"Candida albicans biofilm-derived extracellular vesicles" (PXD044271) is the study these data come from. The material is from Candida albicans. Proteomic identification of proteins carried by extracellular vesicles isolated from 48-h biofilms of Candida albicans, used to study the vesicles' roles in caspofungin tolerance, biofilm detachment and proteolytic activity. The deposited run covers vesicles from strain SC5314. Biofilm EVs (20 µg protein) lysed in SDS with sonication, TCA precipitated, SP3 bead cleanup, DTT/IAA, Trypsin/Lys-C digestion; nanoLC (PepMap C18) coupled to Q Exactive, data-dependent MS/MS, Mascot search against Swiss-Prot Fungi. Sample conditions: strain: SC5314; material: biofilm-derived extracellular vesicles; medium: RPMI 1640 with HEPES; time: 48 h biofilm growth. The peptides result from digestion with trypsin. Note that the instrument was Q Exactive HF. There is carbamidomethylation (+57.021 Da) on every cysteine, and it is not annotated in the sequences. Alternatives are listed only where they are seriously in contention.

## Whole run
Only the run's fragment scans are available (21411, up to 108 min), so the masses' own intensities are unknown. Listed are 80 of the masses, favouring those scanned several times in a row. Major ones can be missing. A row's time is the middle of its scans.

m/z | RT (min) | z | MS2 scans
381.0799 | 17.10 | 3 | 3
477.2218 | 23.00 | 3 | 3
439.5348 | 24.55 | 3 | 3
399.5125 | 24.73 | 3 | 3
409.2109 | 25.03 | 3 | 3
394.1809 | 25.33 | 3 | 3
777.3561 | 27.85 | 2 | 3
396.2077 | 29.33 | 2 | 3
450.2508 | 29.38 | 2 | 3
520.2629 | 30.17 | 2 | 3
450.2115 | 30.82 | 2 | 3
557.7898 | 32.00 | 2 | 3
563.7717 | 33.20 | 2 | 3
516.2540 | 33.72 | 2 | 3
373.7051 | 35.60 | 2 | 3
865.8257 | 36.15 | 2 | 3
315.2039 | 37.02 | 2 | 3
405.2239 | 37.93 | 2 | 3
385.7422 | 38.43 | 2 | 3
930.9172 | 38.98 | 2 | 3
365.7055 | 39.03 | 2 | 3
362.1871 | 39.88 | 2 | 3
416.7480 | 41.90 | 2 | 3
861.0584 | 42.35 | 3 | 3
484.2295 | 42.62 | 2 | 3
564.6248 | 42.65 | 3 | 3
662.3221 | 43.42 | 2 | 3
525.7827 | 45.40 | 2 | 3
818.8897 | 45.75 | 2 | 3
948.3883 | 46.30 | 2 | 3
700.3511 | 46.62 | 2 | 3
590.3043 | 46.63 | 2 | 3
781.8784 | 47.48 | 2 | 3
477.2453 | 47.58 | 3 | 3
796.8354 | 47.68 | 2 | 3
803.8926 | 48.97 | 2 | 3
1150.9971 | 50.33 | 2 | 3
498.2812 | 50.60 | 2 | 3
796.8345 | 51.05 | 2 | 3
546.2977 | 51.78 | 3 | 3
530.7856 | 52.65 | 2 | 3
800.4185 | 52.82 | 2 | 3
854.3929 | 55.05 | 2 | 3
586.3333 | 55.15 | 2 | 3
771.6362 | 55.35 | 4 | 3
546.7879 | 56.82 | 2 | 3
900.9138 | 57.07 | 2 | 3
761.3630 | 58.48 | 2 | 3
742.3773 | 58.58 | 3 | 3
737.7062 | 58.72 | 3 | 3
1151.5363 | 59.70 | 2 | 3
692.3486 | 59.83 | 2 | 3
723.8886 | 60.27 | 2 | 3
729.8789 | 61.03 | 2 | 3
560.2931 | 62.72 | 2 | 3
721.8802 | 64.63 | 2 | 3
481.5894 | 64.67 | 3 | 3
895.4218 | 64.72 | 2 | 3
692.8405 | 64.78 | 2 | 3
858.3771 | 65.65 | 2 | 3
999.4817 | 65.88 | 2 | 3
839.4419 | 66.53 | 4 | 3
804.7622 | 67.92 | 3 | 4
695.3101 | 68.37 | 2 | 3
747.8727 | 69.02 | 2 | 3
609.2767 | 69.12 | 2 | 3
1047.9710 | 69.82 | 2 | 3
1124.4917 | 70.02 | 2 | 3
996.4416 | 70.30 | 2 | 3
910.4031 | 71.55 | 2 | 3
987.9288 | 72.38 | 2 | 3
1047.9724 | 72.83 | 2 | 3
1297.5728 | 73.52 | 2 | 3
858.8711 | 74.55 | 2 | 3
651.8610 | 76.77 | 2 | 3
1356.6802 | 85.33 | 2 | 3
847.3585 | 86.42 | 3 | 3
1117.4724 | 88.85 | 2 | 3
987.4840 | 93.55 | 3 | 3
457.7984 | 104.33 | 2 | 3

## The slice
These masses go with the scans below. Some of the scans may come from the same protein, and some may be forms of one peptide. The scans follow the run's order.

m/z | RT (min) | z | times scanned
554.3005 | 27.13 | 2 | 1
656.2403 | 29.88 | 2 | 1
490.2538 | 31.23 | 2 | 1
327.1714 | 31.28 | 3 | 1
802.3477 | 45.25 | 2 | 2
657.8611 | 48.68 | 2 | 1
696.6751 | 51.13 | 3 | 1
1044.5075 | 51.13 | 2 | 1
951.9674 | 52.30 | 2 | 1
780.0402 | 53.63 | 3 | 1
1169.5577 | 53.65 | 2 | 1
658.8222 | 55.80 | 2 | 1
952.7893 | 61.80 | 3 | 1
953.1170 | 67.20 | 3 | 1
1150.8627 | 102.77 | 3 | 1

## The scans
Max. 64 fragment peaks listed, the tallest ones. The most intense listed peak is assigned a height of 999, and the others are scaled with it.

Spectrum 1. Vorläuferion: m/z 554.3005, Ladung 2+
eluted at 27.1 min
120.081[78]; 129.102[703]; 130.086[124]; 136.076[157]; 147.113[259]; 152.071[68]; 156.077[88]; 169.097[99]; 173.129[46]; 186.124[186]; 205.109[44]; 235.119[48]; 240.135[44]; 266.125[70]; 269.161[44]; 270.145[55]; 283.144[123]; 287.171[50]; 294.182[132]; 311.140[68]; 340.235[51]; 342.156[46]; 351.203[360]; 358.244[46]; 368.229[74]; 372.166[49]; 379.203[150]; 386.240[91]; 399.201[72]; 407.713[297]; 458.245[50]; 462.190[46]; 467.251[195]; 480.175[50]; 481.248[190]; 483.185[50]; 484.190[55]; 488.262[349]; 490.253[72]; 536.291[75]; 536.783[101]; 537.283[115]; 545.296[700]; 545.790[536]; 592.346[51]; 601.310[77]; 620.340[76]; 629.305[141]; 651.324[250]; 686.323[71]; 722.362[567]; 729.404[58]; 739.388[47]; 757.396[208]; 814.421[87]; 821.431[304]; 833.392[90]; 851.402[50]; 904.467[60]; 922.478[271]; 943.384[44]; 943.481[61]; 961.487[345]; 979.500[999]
Call: KGTVAYHGFK
Confidence in the match: 0.99
Protein: Probable circularly permuted 1,3-beta-glucanase TOS1 (TOS1, A0A1D8PJA8)
Ions assigned: y1+ (147.113); y2+ (294.182); y3+ (351.203); y4+ (488.262); y5+ (651.324); y6+ (722.362); y7+ (821.431); y8+ (922.478); y9+ (979.500); y9++ (490.253); b2+ (186.124); b3+ (287.171); b4+ (386.240); b6+ (620.340); b7+ (757.396); b7++ (379.203); b8+ (814.421); b8++ (407.713); b9+ (961.487); b9++ (481.248); y1-H2O+ (129.102); y1-NH3+ (130.086); y8-H2O+ (904.467); b2-NH3+ (169.097); b3-H2O+ (269.161); b3-NH3+ (270.145); b4-H2O+ (368.229); b7-H2O+ (739.388); b8-NH3++ (399.201); b9-H2O+ (943.481); a4+ (358.244); a6+ (592.346); a7+ (729.404); parent-H2O++ (545.296); parent-NH3++ (545.790); internal-HGF (342.156); internal-AYH (372.166); immonium F (120.081); immonium Y (136.076)

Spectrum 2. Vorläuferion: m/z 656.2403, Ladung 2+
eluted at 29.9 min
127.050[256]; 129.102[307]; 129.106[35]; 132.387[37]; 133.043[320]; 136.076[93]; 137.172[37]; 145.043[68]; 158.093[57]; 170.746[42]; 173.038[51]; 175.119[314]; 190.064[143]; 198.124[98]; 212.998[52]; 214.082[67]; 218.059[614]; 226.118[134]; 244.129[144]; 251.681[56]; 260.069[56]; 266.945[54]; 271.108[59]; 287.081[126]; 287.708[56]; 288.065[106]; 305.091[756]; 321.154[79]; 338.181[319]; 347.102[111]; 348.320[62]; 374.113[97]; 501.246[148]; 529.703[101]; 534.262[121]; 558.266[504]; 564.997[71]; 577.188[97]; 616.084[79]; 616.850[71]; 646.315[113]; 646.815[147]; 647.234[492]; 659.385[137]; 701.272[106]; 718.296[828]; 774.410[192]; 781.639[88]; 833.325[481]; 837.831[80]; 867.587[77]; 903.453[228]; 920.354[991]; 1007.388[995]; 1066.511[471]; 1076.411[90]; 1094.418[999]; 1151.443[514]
Call: CGSSSDCGYYR
Confidence in the match: 0.99
Protein: Probable circularly permuted 1,3-beta-glucanase TOS1 (TOS1, A0A1D8PJA8)
Ions assigned: y1+ (175.119); y2+ (338.181); y3+ (501.246); y4+ (558.266); y5+ (718.296); y6+ (833.325); y7+ (920.354); y8+ (1007.388); y9+ (1094.418); y10+ (1151.443); b2+ (218.059); b3+ (305.091); y1-NH3+ (158.093); y2-NH3+ (321.154); y5-NH3+ (701.272); y9-H2O+ (1076.411); b3-H2O+ (287.081); b4-H2O+ (374.113); a1+ (133.043); a2+ (190.064); parent-H2O++ (647.234); immonium Y (136.076)

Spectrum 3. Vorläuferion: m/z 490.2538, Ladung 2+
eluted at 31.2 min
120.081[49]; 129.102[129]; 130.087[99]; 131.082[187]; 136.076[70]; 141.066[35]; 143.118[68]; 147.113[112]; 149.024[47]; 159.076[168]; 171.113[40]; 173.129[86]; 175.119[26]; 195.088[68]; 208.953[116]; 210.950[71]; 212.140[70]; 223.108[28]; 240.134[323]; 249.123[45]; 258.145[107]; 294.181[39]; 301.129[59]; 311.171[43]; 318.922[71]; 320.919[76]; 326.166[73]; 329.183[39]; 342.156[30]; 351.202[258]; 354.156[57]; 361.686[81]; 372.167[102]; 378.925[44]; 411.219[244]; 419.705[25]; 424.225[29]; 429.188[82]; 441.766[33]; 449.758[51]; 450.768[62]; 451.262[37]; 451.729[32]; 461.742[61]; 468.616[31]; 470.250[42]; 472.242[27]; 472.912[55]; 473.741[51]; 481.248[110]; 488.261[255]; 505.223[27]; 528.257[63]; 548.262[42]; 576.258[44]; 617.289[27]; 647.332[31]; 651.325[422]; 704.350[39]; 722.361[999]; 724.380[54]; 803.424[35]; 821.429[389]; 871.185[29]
Relative to scan 1, this peptide measures about 128.09 Da lighter. Shared peaks include that scan's y1+, y2+, y3+, y4+, y5+, y6+ and y7+. Moved by the same mass: that scan's b3+ to 159.076 (b2+ here), b4+ to 258.145 (b3+ here).
Call: GTVAYHGFK
Confidence in the match: 0.99
Protein: Probable circularly permuted 1,3-beta-glucanase TOS1 (TOS1, A0A1D8PJA8)
Ions assigned: y1+ (147.113); y2+ (294.181); y3+ (351.202); y4+ (488.261); y5+ (651.325); y5++ (326.166); y6+ (722.361); y6++ (361.686); y7+ (821.429); y7++ (411.219); y8++ (461.742); b2+ (159.076); b3+ (258.145); b4+ (329.183); y1-H2O+ (129.102); y1-NH3+ (130.087); y4-H2O+ (470.250); b2-H2O+ (141.066); b3-H2O+ (240.134); b4-H2O+ (311.171); a2+ (131.082); parent-H2O++ (481.248); internal-VA-CO (143.118); internal-VA (171.113); internal-HG (195.088); internal-YH (301.129); internal-HGF (342.156); internal-AYH (372.167); internal-AYHG (429.188); internal-YHGF (505.223); immonium F (120.081); immonium Y (136.076)

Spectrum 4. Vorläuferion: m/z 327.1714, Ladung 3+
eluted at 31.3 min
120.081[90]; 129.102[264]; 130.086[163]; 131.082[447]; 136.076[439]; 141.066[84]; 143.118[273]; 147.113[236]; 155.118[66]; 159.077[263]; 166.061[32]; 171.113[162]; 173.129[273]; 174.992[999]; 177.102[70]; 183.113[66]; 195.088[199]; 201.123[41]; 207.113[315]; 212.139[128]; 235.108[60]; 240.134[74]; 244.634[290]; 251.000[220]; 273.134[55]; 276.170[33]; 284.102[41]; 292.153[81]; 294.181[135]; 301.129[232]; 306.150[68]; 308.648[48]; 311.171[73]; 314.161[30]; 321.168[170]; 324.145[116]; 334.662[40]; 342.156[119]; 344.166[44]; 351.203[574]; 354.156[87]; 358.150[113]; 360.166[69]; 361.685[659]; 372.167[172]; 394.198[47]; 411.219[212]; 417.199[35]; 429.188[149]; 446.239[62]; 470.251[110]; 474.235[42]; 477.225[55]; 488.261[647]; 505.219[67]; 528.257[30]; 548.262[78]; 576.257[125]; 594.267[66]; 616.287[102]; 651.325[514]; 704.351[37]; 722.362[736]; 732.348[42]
Same neutral mass as scan 3, at another charge and at about the same time. Shared peaks include scan 3's y1+, y2+, y3+, y4+, y5+, y6+, y6++ and y7++.
Call: GTVAYHGFK
Confidence in the match: 0.99
Protein: Probable circularly permuted 1,3-beta-glucanase TOS1 (TOS1, A0A1D8PJA8)
Ions assigned: y1+ (147.113); y2+ (294.181); y3+ (351.203); y4+ (488.261); y4++ (244.634); y5+ (651.325); y6+ (722.362); y6++ (361.685); y7++ (411.219); b2+ (159.077); b8++ (417.199); y1-H2O+ (129.102); y1-NH3+ (130.086); y2-H2O+ (276.170); y4-H2O+ (470.251); b2-H2O+ (141.066); b3-H2O+ (240.134); b4-H2O+ (311.171); b5-H2O+ (474.235); b6-H2O++ (306.150); b7-H2O++ (334.662); a2+ (131.082); parent-H2O+++ (321.168); internal-VA-CO (143.118); internal-VA (171.113); internal-TV-CO (173.129); internal-TV-H2O (183.113); internal-HG (195.088); internal-TV (201.123); internal-AY-CO (207.113); internal-AY (235.108); internal-YH-CO (273.134); internal-YH (301.129); internal-HGF (342.156); internal-YHG (358.150); internal-AYH (372.167); internal-AYHG (429.188); internal-YHGF (505.219); immonium F (120.081); immonium Y (136.076)

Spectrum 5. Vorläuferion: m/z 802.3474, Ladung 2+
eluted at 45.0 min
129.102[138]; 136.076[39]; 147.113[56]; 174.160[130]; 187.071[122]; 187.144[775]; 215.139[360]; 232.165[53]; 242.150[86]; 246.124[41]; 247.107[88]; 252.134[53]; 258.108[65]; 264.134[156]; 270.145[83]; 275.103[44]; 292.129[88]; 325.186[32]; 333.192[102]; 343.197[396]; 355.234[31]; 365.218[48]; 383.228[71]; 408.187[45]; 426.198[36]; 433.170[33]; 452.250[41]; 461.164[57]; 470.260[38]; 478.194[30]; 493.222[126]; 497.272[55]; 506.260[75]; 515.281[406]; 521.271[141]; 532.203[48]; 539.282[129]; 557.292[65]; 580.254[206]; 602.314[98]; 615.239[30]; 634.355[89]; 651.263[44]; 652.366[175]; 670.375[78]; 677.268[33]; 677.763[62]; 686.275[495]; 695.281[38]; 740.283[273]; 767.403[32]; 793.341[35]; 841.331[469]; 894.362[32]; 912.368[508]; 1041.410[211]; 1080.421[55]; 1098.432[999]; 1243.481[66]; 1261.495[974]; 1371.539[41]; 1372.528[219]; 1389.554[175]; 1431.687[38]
Call: TLQYGEATCSCWK
Confidence in the match: 0.99
Protein: Probable circularly permuted 1,3-beta-glucanase TOS1 (TOS1, A0A1D8PJA8)
Ions assigned: y1+ (147.113); y2+ (333.192); y3+ (493.222); y4+ (580.254); y5+ (740.283); y6+ (841.331); y7+ (912.368); y8+ (1041.410); y9+ (1098.432); y10+ (1261.495); y11+ (1389.554); y11++ (695.281); b2+ (215.139); b3+ (343.197); b4+ (506.260); y1-H2O+ (129.102); y7-H2O+ (894.362); y9-H2O+ (1080.421); y10-H2O+ (1243.481); y11-H2O+ (1371.539); y11-NH3+ (1372.528); y11-H2O++ (686.275); b3-H2O+ (325.186); a2+ (187.144); parent-H2O++ (793.341); internal-GE (187.071); internal-LQ (242.150); internal-GEA (258.108); internal-QY-CO (264.134); internal-QY (292.129); internal-QYGE (478.194); immonium Y (136.076)

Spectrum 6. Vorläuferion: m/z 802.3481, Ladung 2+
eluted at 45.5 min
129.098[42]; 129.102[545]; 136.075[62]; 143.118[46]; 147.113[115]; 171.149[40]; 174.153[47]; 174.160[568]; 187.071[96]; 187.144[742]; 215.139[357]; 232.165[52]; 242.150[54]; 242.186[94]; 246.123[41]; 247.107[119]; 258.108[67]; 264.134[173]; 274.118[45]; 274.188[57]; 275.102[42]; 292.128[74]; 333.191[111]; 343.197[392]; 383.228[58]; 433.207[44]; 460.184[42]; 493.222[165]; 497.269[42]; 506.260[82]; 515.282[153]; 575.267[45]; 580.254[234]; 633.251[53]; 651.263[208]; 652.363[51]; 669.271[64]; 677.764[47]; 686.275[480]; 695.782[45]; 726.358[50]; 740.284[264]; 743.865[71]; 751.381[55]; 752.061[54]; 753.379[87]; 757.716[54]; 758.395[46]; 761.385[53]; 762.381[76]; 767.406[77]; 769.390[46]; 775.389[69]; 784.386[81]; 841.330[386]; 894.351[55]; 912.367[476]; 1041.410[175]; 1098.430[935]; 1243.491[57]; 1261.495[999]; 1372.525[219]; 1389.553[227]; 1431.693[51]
The same precursor as scan 5. The peaks in common include that scan's y4+, y5+, y6+, y7+, y8+, y9+, y10+ and y11+.
Call: TLQYGEATCSCWK
Confidence in the match: 0.99
Protein: Probable circularly permuted 1,3-beta-glucanase TOS1 (TOS1, A0A1D8PJA8)
Ions assigned: y1+ (147.113); y2+ (333.191); y3+ (493.222); y4+ (580.254); y5+ (740.284); y6+ (841.330); y7+ (912.367); y8+ (1041.410); y9+ (1098.430); y10+ (1261.495); y11+ (1389.553); b2+ (215.139); b3+ (343.197); b4+ (506.260); y1-H2O+ (129.102); y7-H2O+ (894.351); y10-H2O+ (1243.491); y11-NH3+ (1372.525); y11-H2O++ (686.275); a2+ (187.144); internal-GE (187.071); internal-LQ (242.150); internal-GEA (258.108); internal-QY-CO (264.134); internal-QY (292.128); immonium Y (136.075)

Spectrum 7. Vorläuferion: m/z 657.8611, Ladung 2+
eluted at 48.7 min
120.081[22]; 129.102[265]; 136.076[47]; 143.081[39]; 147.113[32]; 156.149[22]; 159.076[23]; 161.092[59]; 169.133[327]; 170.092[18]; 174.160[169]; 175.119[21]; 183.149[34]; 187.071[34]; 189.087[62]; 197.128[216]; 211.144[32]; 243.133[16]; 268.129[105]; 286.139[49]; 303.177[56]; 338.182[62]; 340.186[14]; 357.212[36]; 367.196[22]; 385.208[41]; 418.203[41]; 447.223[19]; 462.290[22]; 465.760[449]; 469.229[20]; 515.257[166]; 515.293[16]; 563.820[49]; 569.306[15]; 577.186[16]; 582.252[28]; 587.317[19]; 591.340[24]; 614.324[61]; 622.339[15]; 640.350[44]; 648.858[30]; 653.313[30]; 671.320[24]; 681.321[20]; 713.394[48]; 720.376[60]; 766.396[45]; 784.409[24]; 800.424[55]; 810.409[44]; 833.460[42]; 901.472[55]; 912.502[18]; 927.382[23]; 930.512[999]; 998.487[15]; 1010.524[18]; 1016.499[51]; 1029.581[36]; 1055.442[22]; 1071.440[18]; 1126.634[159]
Call: STPVPLEETTIK
Confidence in the match: 0.99
Protein: Probable circularly permuted 1,3-beta-glucanase TOS1 (TOS1, A0A1D8PJA8)
Ions assigned: y1+ (147.113); y4+ (462.290); y5+ (591.340); y6+ (720.376); y7+ (833.460); y8+ (930.512); y8++ (465.760); y9+ (1029.581); y9++ (515.293); y10+ (1126.634); y10++ (563.820); b2+ (189.087); b3+ (286.139); b4+ (385.208); y1-H2O+ (129.102); y8-H2O+ (912.502); b3-H2O+ (268.129); b4-H2O+ (367.196); a2+ (161.092); a4+ (357.212); parent-H2O++ (648.858); internal-PV-CO (169.133); internal-PL-CO (183.149); internal-PV (197.128); internal-PL (211.144); internal-LE (243.133); internal-PLE (340.186); internal-PLEE (469.229); internal-PLEETT (671.320)

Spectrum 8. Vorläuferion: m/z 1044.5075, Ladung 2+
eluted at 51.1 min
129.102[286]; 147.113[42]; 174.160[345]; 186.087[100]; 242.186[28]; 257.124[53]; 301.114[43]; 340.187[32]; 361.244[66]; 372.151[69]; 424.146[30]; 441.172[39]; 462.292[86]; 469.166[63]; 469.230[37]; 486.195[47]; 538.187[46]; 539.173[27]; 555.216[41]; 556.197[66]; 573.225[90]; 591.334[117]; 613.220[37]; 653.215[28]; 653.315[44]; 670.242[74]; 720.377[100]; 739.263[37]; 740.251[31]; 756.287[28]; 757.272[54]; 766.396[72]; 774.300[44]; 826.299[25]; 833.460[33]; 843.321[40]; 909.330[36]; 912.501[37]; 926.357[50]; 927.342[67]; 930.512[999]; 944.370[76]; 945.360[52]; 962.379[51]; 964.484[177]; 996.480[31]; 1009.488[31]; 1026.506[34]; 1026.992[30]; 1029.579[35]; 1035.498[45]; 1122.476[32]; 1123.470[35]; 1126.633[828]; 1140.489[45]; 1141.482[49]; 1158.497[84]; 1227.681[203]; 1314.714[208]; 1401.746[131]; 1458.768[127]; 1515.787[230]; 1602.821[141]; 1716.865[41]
Against scan 7, this peptide measures about 773.29 Da heavier. Shared peaks include scan 7's y1+, y4+, y5+, y6+, y7+, y8+, y9+ and y10+. Moved by the same mass: scan 7's b2+ to 962.379 (b11+ here), b4+ to 1158.497 (b13+ here).
Call: ANADNSGGSSTPVPLEETTIK
Confidence in the match: 0.99
Protein: Probable circularly permuted 1,3-beta-glucanase TOS1 (TOS1, A0A1D8PJA8)
Ions assigned: y1+ (147.113); y3+ (361.244); y4+ (462.292); y5+ (591.334); y6+ (720.377); y7+ (833.460); y8+ (930.512); y9+ (1029.579); y10+ (1126.633); y11+ (1227.681); y12+ (1314.714); y13+ (1401.746); y14+ (1458.768); y15+ (1515.787); y16+ (1602.821); y17+ (1716.865); b2+ (186.087); b3+ (257.124); b4+ (372.151); b5+ (486.195); b6+ (573.225); b9+ (774.300); b11+ (962.379); b13+ (1158.497); y1-H2O+ (129.102); y2-H2O+ (242.186); y8-H2O+ (912.501); b5-NH3+ (469.166); b6-H2O+ (555.216); b6-NH3+ (556.197); b7-NH3+ (613.220); b8-NH3+ (670.242); b9-H2O+ (756.287); b9-NH3+ (757.272); b10-H2O+ (843.321); b11-H2O+ (944.370); b11-NH3+ (945.360); b13-H2O+ (1140.489); b13-NH3+ (1141.482); parent-H2O++ (1035.498); internal-NAD (301.114); internal-PLE (340.187); internal-PLEE (469.230)

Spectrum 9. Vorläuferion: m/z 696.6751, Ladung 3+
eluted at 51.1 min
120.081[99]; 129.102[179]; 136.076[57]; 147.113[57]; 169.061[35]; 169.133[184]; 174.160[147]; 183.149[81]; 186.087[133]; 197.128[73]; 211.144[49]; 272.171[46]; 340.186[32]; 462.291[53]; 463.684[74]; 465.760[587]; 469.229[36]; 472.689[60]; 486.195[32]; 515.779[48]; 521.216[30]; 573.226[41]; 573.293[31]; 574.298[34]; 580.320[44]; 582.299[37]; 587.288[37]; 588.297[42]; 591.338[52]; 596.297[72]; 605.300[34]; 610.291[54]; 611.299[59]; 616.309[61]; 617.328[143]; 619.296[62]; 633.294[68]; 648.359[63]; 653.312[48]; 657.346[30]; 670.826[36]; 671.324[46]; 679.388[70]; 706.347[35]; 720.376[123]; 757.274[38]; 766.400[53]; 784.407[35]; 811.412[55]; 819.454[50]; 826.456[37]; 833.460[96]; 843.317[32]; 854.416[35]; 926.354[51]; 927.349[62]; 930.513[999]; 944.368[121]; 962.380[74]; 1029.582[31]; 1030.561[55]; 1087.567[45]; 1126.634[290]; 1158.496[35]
Same neutral mass as scan 8, at another charge and at about the same time. The peaks in common include scan 8's y1+, y4+, y5+, y6+, y7+, y8+, y9+ and y10+.
Call: ANADNSGGSSTPVPLEETTIK
Confidence in the match: 0.99
Protein: Probable circularly permuted 1,3-beta-glucanase TOS1 (TOS1, A0A1D8PJA8)
Ions assigned: y1+ (147.113); y4+ (462.291); y5+ (591.338); y6+ (720.376); y7+ (833.460); y8+ (930.513); y8++ (465.760); y9+ (1029.582); y10+ (1126.634); y18+++ (611.299); b2+ (186.087); b5+ (486.195); b6+ (573.226); b11+ (962.380); b13+ (1158.496); y1-H2O+ (129.102); b2-NH3+ (169.061); b9-NH3+ (757.274); b10-H2O+ (843.317); b11-H2O+ (944.368); internal-PV-CO (169.133); internal-PL-CO (183.149); internal-PV (197.128); internal-PL (211.144); internal-PLE (340.186); internal-PLEE (469.229); internal-PLEETT (671.324)

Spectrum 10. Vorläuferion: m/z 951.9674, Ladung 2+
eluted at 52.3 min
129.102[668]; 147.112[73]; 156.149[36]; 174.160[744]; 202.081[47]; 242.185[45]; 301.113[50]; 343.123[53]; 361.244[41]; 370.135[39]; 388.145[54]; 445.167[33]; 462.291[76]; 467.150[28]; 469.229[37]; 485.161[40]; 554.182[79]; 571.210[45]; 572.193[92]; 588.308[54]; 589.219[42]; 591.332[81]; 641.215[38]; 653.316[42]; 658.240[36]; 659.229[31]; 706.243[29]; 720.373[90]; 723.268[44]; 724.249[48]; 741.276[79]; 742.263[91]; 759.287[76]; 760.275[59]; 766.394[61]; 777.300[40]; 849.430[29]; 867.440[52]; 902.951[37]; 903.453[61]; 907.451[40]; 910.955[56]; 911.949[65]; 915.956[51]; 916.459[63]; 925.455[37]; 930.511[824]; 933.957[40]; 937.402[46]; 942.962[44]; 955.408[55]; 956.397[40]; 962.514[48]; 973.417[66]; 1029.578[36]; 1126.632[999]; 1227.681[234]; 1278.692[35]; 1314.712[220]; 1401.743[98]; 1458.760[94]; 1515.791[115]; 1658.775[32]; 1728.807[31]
Against scan 8, this peptide measures about 185.08 Da lighter. The peaks in common include that scan's y8+, y9+, y10+, y11+, y12+, y13+, y14+ and y15+. Shifted by that mass: scan 8's b5+ to 301.113 (b3+ here), b6+ to 388.145 (b4+ here), b9+ to 589.219 (b7+ here), b11+ to 777.300 (b9+ here), b13+ to 973.417 (b11+ here).
Call: ADNSGGSSTPVPLEETTIK
Confidence in the match: 0.99
Protein: Probable circularly permuted 1,3-beta-glucanase TOS1 (TOS1, A0A1D8PJA8)
Ions assigned: y1+ (147.112); y3+ (361.244); y4+ (462.291); y5+ (591.332); y6+ (720.373); y8+ (930.511); y9+ (1029.578); y10+ (1126.632); y11+ (1227.681); y12+ (1314.712); y13+ (1401.743); y14+ (1458.760); y15+ (1515.791); b3+ (301.113); b4+ (388.145); b5+ (445.167); b7+ (589.219); b9+ (777.300); b11+ (973.417); y1-H2O+ (129.102); y2-H2O+ (242.185); b4-H2O+ (370.135); b6-NH3+ (485.161); b7-H2O+ (571.210); b7-NH3+ (572.193); b8-H2O+ (658.240); b8-NH3+ (659.229); b9-H2O+ (759.287); b9-NH3+ (760.275); b11-H2O+ (955.408); b11-NH3+ (956.397); parent-H2O++ (942.962); internal-NS (202.081); internal-PLEE (469.229)

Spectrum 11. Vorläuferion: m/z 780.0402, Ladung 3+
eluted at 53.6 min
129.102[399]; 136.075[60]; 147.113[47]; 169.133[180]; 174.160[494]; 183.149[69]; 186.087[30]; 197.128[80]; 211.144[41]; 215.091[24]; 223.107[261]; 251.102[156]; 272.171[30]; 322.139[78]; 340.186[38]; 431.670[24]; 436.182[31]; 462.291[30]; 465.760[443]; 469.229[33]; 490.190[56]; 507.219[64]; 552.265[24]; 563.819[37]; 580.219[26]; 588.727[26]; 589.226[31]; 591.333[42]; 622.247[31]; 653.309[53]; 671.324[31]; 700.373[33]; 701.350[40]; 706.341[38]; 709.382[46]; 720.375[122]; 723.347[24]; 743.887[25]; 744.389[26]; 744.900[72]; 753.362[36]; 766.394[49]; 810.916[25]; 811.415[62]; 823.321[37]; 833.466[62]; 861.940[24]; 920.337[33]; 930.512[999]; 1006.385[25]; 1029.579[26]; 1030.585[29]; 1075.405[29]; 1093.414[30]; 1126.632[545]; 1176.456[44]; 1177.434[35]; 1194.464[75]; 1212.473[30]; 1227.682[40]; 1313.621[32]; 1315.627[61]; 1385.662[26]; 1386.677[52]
Compared with scan 9, the neutral mass is about 250.10 Da heavier. Shared peaks include scan 9's y4+, y5+, y6+, y7+, y8+, y8++, y9+ and y10+. Moved by the same mass: scan 9's b2+ to 436.182 (b4+ here), b6+ to 823.321 (b8+ here), b11+ to 1212.473 (b13+ here).
Call: SYANADNSGGSSTPVPLEETTIK
Confidence in the match: 0.99
Protein: Probable circularly permuted 1,3-beta-glucanase TOS1 (TOS1, A0A1D8PJA8)
Ions assigned: y1+ (147.113); y4+ (462.291); y5+ (591.333); y6+ (720.375); y7+ (833.466); y8+ (930.512); y8++ (465.760); y9+ (1029.579); y10+ (1126.632); y10++ (563.819); y11+ (1227.682); b2+ (251.102); b3+ (322.139); b4+ (436.182); b5+ (507.219); b6+ (622.247); b8+ (823.321); b13+ (1212.473); y1-H2O+ (129.102); b5-NH3+ (490.190); b10-NH3+ (920.337); b11-H2O+ (1006.385); b12-H2O+ (1093.414); b13-H2O+ (1194.464); a2+ (223.107); internal-PV-CO (169.133); internal-PL-CO (183.149); internal-AN (186.087); internal-PV (197.128); internal-PL (211.144); internal-PLE (340.186); internal-PLEE (469.229); internal-PLEETT (671.324); immonium Y (136.075); y9+ isotope (1030.585)

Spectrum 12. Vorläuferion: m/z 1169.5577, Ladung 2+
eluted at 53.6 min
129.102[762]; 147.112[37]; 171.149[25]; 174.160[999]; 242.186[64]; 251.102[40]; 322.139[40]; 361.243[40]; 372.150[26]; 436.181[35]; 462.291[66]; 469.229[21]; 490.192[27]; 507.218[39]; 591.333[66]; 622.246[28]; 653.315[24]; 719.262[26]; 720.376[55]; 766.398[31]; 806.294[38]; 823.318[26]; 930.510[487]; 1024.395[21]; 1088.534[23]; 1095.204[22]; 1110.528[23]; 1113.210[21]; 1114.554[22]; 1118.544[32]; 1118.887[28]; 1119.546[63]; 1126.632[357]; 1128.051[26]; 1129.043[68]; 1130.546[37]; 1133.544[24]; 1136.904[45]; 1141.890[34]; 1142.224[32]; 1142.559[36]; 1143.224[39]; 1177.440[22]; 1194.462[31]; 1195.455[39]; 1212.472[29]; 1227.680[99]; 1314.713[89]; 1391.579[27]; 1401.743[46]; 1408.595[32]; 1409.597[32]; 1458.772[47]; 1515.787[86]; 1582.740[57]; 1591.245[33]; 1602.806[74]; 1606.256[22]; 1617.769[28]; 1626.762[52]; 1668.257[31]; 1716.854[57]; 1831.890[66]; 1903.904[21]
The same neutral mass as scan 11, at another charge and at about the same time. Recurring here: scan 11's b13+, y1+, y4+, y5+, y6+, y8+, y10+ and y11+.
Call: SYANADNSGGSSTPVPLEETTIK
Confidence in the match: 0.99
Protein: Probable circularly permuted 1,3-beta-glucanase TOS1 (TOS1, A0A1D8PJA8)
Ions assigned: y1+ (147.112); y3+ (361.243); y4+ (462.291); y5+ (591.333); y6+ (720.376); y8+ (930.510); y10+ (1126.632); y11+ (1227.680); y12+ (1314.713); y13+ (1401.743); y14+ (1458.772); y15+ (1515.787); y16+ (1602.806); y17+ (1716.854); y18+ (1831.890); b2+ (251.102); b3+ (322.139); b4+ (436.181); b5+ (507.218); b6+ (622.246); b8+ (823.318); b11+ (1024.395); b13+ (1212.472); b15+ (1408.595); y1-H2O+ (129.102); y2-H2O+ (242.186); b5-NH3+ (490.192); b7-NH3+ (719.262); b8-NH3+ (806.294); b13-H2O+ (1194.462); b13-NH3+ (1195.455); b15-NH3+ (1391.579); internal-ANAD (372.150); internal-PLEE (469.229); b15+ isotope (1409.597)

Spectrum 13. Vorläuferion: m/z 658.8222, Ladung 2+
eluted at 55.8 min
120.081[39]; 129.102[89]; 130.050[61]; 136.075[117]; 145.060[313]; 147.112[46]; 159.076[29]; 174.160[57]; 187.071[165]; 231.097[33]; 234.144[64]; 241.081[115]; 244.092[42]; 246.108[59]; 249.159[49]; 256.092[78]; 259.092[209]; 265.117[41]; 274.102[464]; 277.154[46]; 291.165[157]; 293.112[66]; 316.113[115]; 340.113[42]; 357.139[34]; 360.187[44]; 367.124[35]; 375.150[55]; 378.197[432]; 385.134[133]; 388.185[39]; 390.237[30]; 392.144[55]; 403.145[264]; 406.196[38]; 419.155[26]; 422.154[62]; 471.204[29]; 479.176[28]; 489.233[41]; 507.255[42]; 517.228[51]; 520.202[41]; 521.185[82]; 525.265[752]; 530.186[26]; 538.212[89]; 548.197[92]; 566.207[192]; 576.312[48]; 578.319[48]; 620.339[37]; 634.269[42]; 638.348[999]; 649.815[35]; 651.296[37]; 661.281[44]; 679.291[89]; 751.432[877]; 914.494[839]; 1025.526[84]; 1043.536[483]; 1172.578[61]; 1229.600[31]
Call: SGEEYIIFSGSK
Confidence in the match: 0.99
Protein: Probable circularly permuted 1,3-beta-glucanase TOS1 (TOS1, A0A1D8PJA8)
Ions assigned: y1+ (147.112); y2+ (234.144); y3+ (291.165); y4+ (378.197); y5+ (525.265); y6+ (638.348); y7+ (751.432); y8+ (914.494); y9+ (1043.536); y10+ (1172.578); y11+ (1229.600); b2+ (145.060); b3+ (274.102); b4+ (403.145); b5+ (566.207); b6+ (679.291); y1-H2O+ (129.102); y4-H2O+ (360.187); y5-H2O+ (507.255); y6-H2O+ (620.339); y9-H2O+ (1025.526); b3-H2O+ (256.092); b4-H2O+ (385.134); b5-H2O+ (548.197); b6-H2O+ (661.281); a3+ (246.108); a4+ (375.150); a5+ (538.212); a6+ (651.296); parent-H2O++ (649.815); internal-GE-CO (159.076); internal-GE (187.071); internal-EE-CO (231.097); internal-EE-H2O (241.081); internal-YI-CO (249.159); internal-EE (259.092); internal-EY-CO (265.117); internal-YI (277.154); internal-EY (293.112); internal-GEE (316.113); internal-EYI-H2O (388.185); internal-YII (390.237); internal-EYI (406.196); internal-EEY (422.154); internal-GEEY (479.176); immonium F (120.081); immonium Y (136.075)

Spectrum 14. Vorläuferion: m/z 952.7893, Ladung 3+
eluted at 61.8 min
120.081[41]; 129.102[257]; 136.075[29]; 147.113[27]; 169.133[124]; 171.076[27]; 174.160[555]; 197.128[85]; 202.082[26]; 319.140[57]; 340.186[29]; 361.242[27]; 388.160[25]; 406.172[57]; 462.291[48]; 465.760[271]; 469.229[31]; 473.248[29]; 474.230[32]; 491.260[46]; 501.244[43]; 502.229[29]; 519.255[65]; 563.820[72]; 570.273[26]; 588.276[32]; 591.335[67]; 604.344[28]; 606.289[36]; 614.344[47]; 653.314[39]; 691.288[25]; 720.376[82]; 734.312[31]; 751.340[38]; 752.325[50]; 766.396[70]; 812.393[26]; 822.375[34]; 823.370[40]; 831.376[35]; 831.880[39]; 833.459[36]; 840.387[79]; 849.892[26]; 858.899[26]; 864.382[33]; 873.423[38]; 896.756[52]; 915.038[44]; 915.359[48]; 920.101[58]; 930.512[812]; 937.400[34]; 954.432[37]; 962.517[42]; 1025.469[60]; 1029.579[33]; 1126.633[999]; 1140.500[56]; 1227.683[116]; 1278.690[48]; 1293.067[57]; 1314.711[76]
Relative to scan 12, the neutral mass is about 518.25 Da heavier. Shared peaks include that scan's y3+, y4+, y5+, y6+, y8+, y10+, y11+ and y12+. Moved by the same mass: that scan's b3+ to 840.387 (b8+ here), b4+ to 954.432 (b9+ here), b5+ to 1025.469 (b10+ here), b6+ to 1140.500 (b11+ here).
Call: FGNSLSYANADNSGGSSTPVPLEETTIK
Confidence in the match: 0.99
Protein: Probable circularly permuted 1,3-beta-glucanase TOS1 (TOS1, A0A1D8PJA8)
Ions assigned: y1+ (147.113); y3+ (361.242); y4+ (462.291); y5+ (591.335); y6+ (720.376); y7+ (833.459); y8+ (930.512); y8++ (465.760); y9+ (1029.579); y10+ (1126.633); y10++ (563.820); y11+ (1227.683); y11++ (614.344); y12+ (1314.711); b3+ (319.140); b4+ (406.172); b5+ (519.255); b6+ (606.289); b8+ (840.387); b9+ (954.432); b10+ (1025.469); b11+ (1140.500); y1-H2O+ (129.102); b4-H2O+ (388.160); b5-H2O+ (501.244); b5-NH3+ (502.229); b6-H2O+ (588.276); b7-H2O+ (751.340); b7-NH3+ (752.325); b8-H2O+ (822.375); b9-NH3+ (937.400); a5+ (491.260); a8+ (812.393); internal-PV-CO (169.133); internal-PV (197.128); internal-NS (202.082); internal-PLE (340.186); internal-PLEE (469.229); internal-PLEET (570.273); immonium F (120.081); immonium Y (136.075)

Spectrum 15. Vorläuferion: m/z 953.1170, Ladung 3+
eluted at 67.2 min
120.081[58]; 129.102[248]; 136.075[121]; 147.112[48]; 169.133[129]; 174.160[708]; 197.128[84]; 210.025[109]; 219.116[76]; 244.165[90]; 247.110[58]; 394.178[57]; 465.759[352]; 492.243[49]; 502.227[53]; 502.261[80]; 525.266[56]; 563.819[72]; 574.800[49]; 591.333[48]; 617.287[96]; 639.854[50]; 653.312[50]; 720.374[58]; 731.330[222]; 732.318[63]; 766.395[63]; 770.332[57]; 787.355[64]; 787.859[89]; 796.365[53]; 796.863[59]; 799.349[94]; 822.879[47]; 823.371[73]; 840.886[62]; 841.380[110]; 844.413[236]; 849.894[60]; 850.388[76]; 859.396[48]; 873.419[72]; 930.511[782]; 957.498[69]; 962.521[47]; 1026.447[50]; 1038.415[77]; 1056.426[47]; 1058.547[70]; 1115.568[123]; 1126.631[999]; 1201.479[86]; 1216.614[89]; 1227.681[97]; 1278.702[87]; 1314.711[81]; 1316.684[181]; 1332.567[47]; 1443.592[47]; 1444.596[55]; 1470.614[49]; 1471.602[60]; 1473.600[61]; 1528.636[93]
Compared with scan 14, this peptide measures about 0.98 Da heavier. Shared peaks include scan 14's y5+, y6+, y8+, y8++, y10+, y10++, y11+ and y12+. Shifted by that mass: scan 14's b10+ to 1026.447.
Call: FGN(deam)SLSYANADNSGGSSTPVPLEETTIK
Confidence in the match: 0.80
Other candidates: none of these - 0.20
Protein: Probable circularly permuted 1,3-beta-glucanase TOS1 (TOS1, A0A1D8PJA8), if the peptide is right
Ions assigned: y1+ (147.112); y5+ (591.333); y6+ (720.374); y8+ (930.511); y8++ (465.759); y10+ (1126.631); y10++ (563.819); y11+ (1227.681); y12+ (1314.711); b7+ (770.332); b10+ (1026.447); y1-H2O+ (129.102); b5-H2O+ (502.227); immonium F (120.081); immonium Y (136.075)

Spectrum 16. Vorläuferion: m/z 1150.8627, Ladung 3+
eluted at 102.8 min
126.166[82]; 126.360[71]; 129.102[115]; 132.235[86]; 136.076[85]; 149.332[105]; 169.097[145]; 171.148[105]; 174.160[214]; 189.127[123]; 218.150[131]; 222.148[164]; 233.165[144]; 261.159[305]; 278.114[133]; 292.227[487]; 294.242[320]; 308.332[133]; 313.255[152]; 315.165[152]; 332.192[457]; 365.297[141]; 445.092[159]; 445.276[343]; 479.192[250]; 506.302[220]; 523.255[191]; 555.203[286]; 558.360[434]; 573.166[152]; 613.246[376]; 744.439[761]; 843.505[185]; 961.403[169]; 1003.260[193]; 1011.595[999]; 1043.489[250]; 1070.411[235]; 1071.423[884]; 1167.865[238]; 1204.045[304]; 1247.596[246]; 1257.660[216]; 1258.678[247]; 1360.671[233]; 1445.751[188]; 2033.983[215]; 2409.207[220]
Call: IFVFEFEMPSDTNGN(deam)GYNQDMPAVWLLNAK picked at isotope +2
Confidence in the match: 0.40
Other candidates: IFVFEFEMPSDTN(deam)GNGYNQDMPAVWLLNAK picked at isotope +2 - 0.40; IFVFEFEMPSDTNGNGYN(deam)QDMPAVWLLNAK picked at isotope +2 - 0.05; none of these - 0.15
Protein: Probable circularly permuted 1,3-beta-glucanase TOS1 (TOS1, A0A1D8PJA8)
Ions assigned (best match): y2+ (218.150); y3+ (332.192); y4+ (445.276); y5+ (558.360); y6+ (744.439); y7+ (843.505); y9+ (1011.595); y9++ (506.302); y11+ (1257.660); b2+ (261.159); b8+ (1043.489); y1-H2O+ (129.102); y3-NH3+ (315.165); a2+ (233.165); internal-FVFE (523.255); immonium Y (136.076)

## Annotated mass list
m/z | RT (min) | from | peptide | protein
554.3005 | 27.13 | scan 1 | KGTVAYHGFK | TOS1
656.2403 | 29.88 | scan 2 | CGSSSDCGYYR | TOS1
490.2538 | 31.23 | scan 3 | GTVAYHGFK | TOS1
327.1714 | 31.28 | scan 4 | GTVAYHGFK | TOS1
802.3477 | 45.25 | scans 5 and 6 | TLQYGEATCSCWK | TOS1
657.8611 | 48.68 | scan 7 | STPVPLEETTIK | TOS1
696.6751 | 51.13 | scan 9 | ANADNSGGSSTPVPLEETTIK | TOS1
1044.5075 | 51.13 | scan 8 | ANADNSGGSSTPVPLEETTIK | TOS1
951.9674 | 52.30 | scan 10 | ADNSGGSSTPVPLEETTIK | TOS1
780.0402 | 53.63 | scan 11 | SYANADNSGGSSTPVPLEETTIK | TOS1
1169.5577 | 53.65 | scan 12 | SYANADNSGGSSTPVPLEETTIK | TOS1
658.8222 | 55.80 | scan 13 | SGEEYIIFSGSK | TOS1
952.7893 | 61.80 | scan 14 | FGNSLSYANADNSGGSSTPVPLEETTIK | TOS1
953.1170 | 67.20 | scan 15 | FGN(deam)SLSYANADNSGGSSTPVPLEETTIK (uncertain) | TOS1, if the peptide is right
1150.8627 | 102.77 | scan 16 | IFVFEFEMPSDTNGN(deam)GYNQDMPAVWLLNAK picked at isotope +2 (uncertain) | TOS1

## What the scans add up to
- Scans 1, 2, 3, 4, 5, 6, 7, 8, 9, 10, 11, 12, 13, 14 and 16: 11 peptides of Probable circularly permuted 1,3-beta-glucanase TOS1 (TOS1, A0A1D8PJA8). These scans cover residues 259-319, 324-353 and 357-369 of its 467 residues. Scan 15 may belong here too.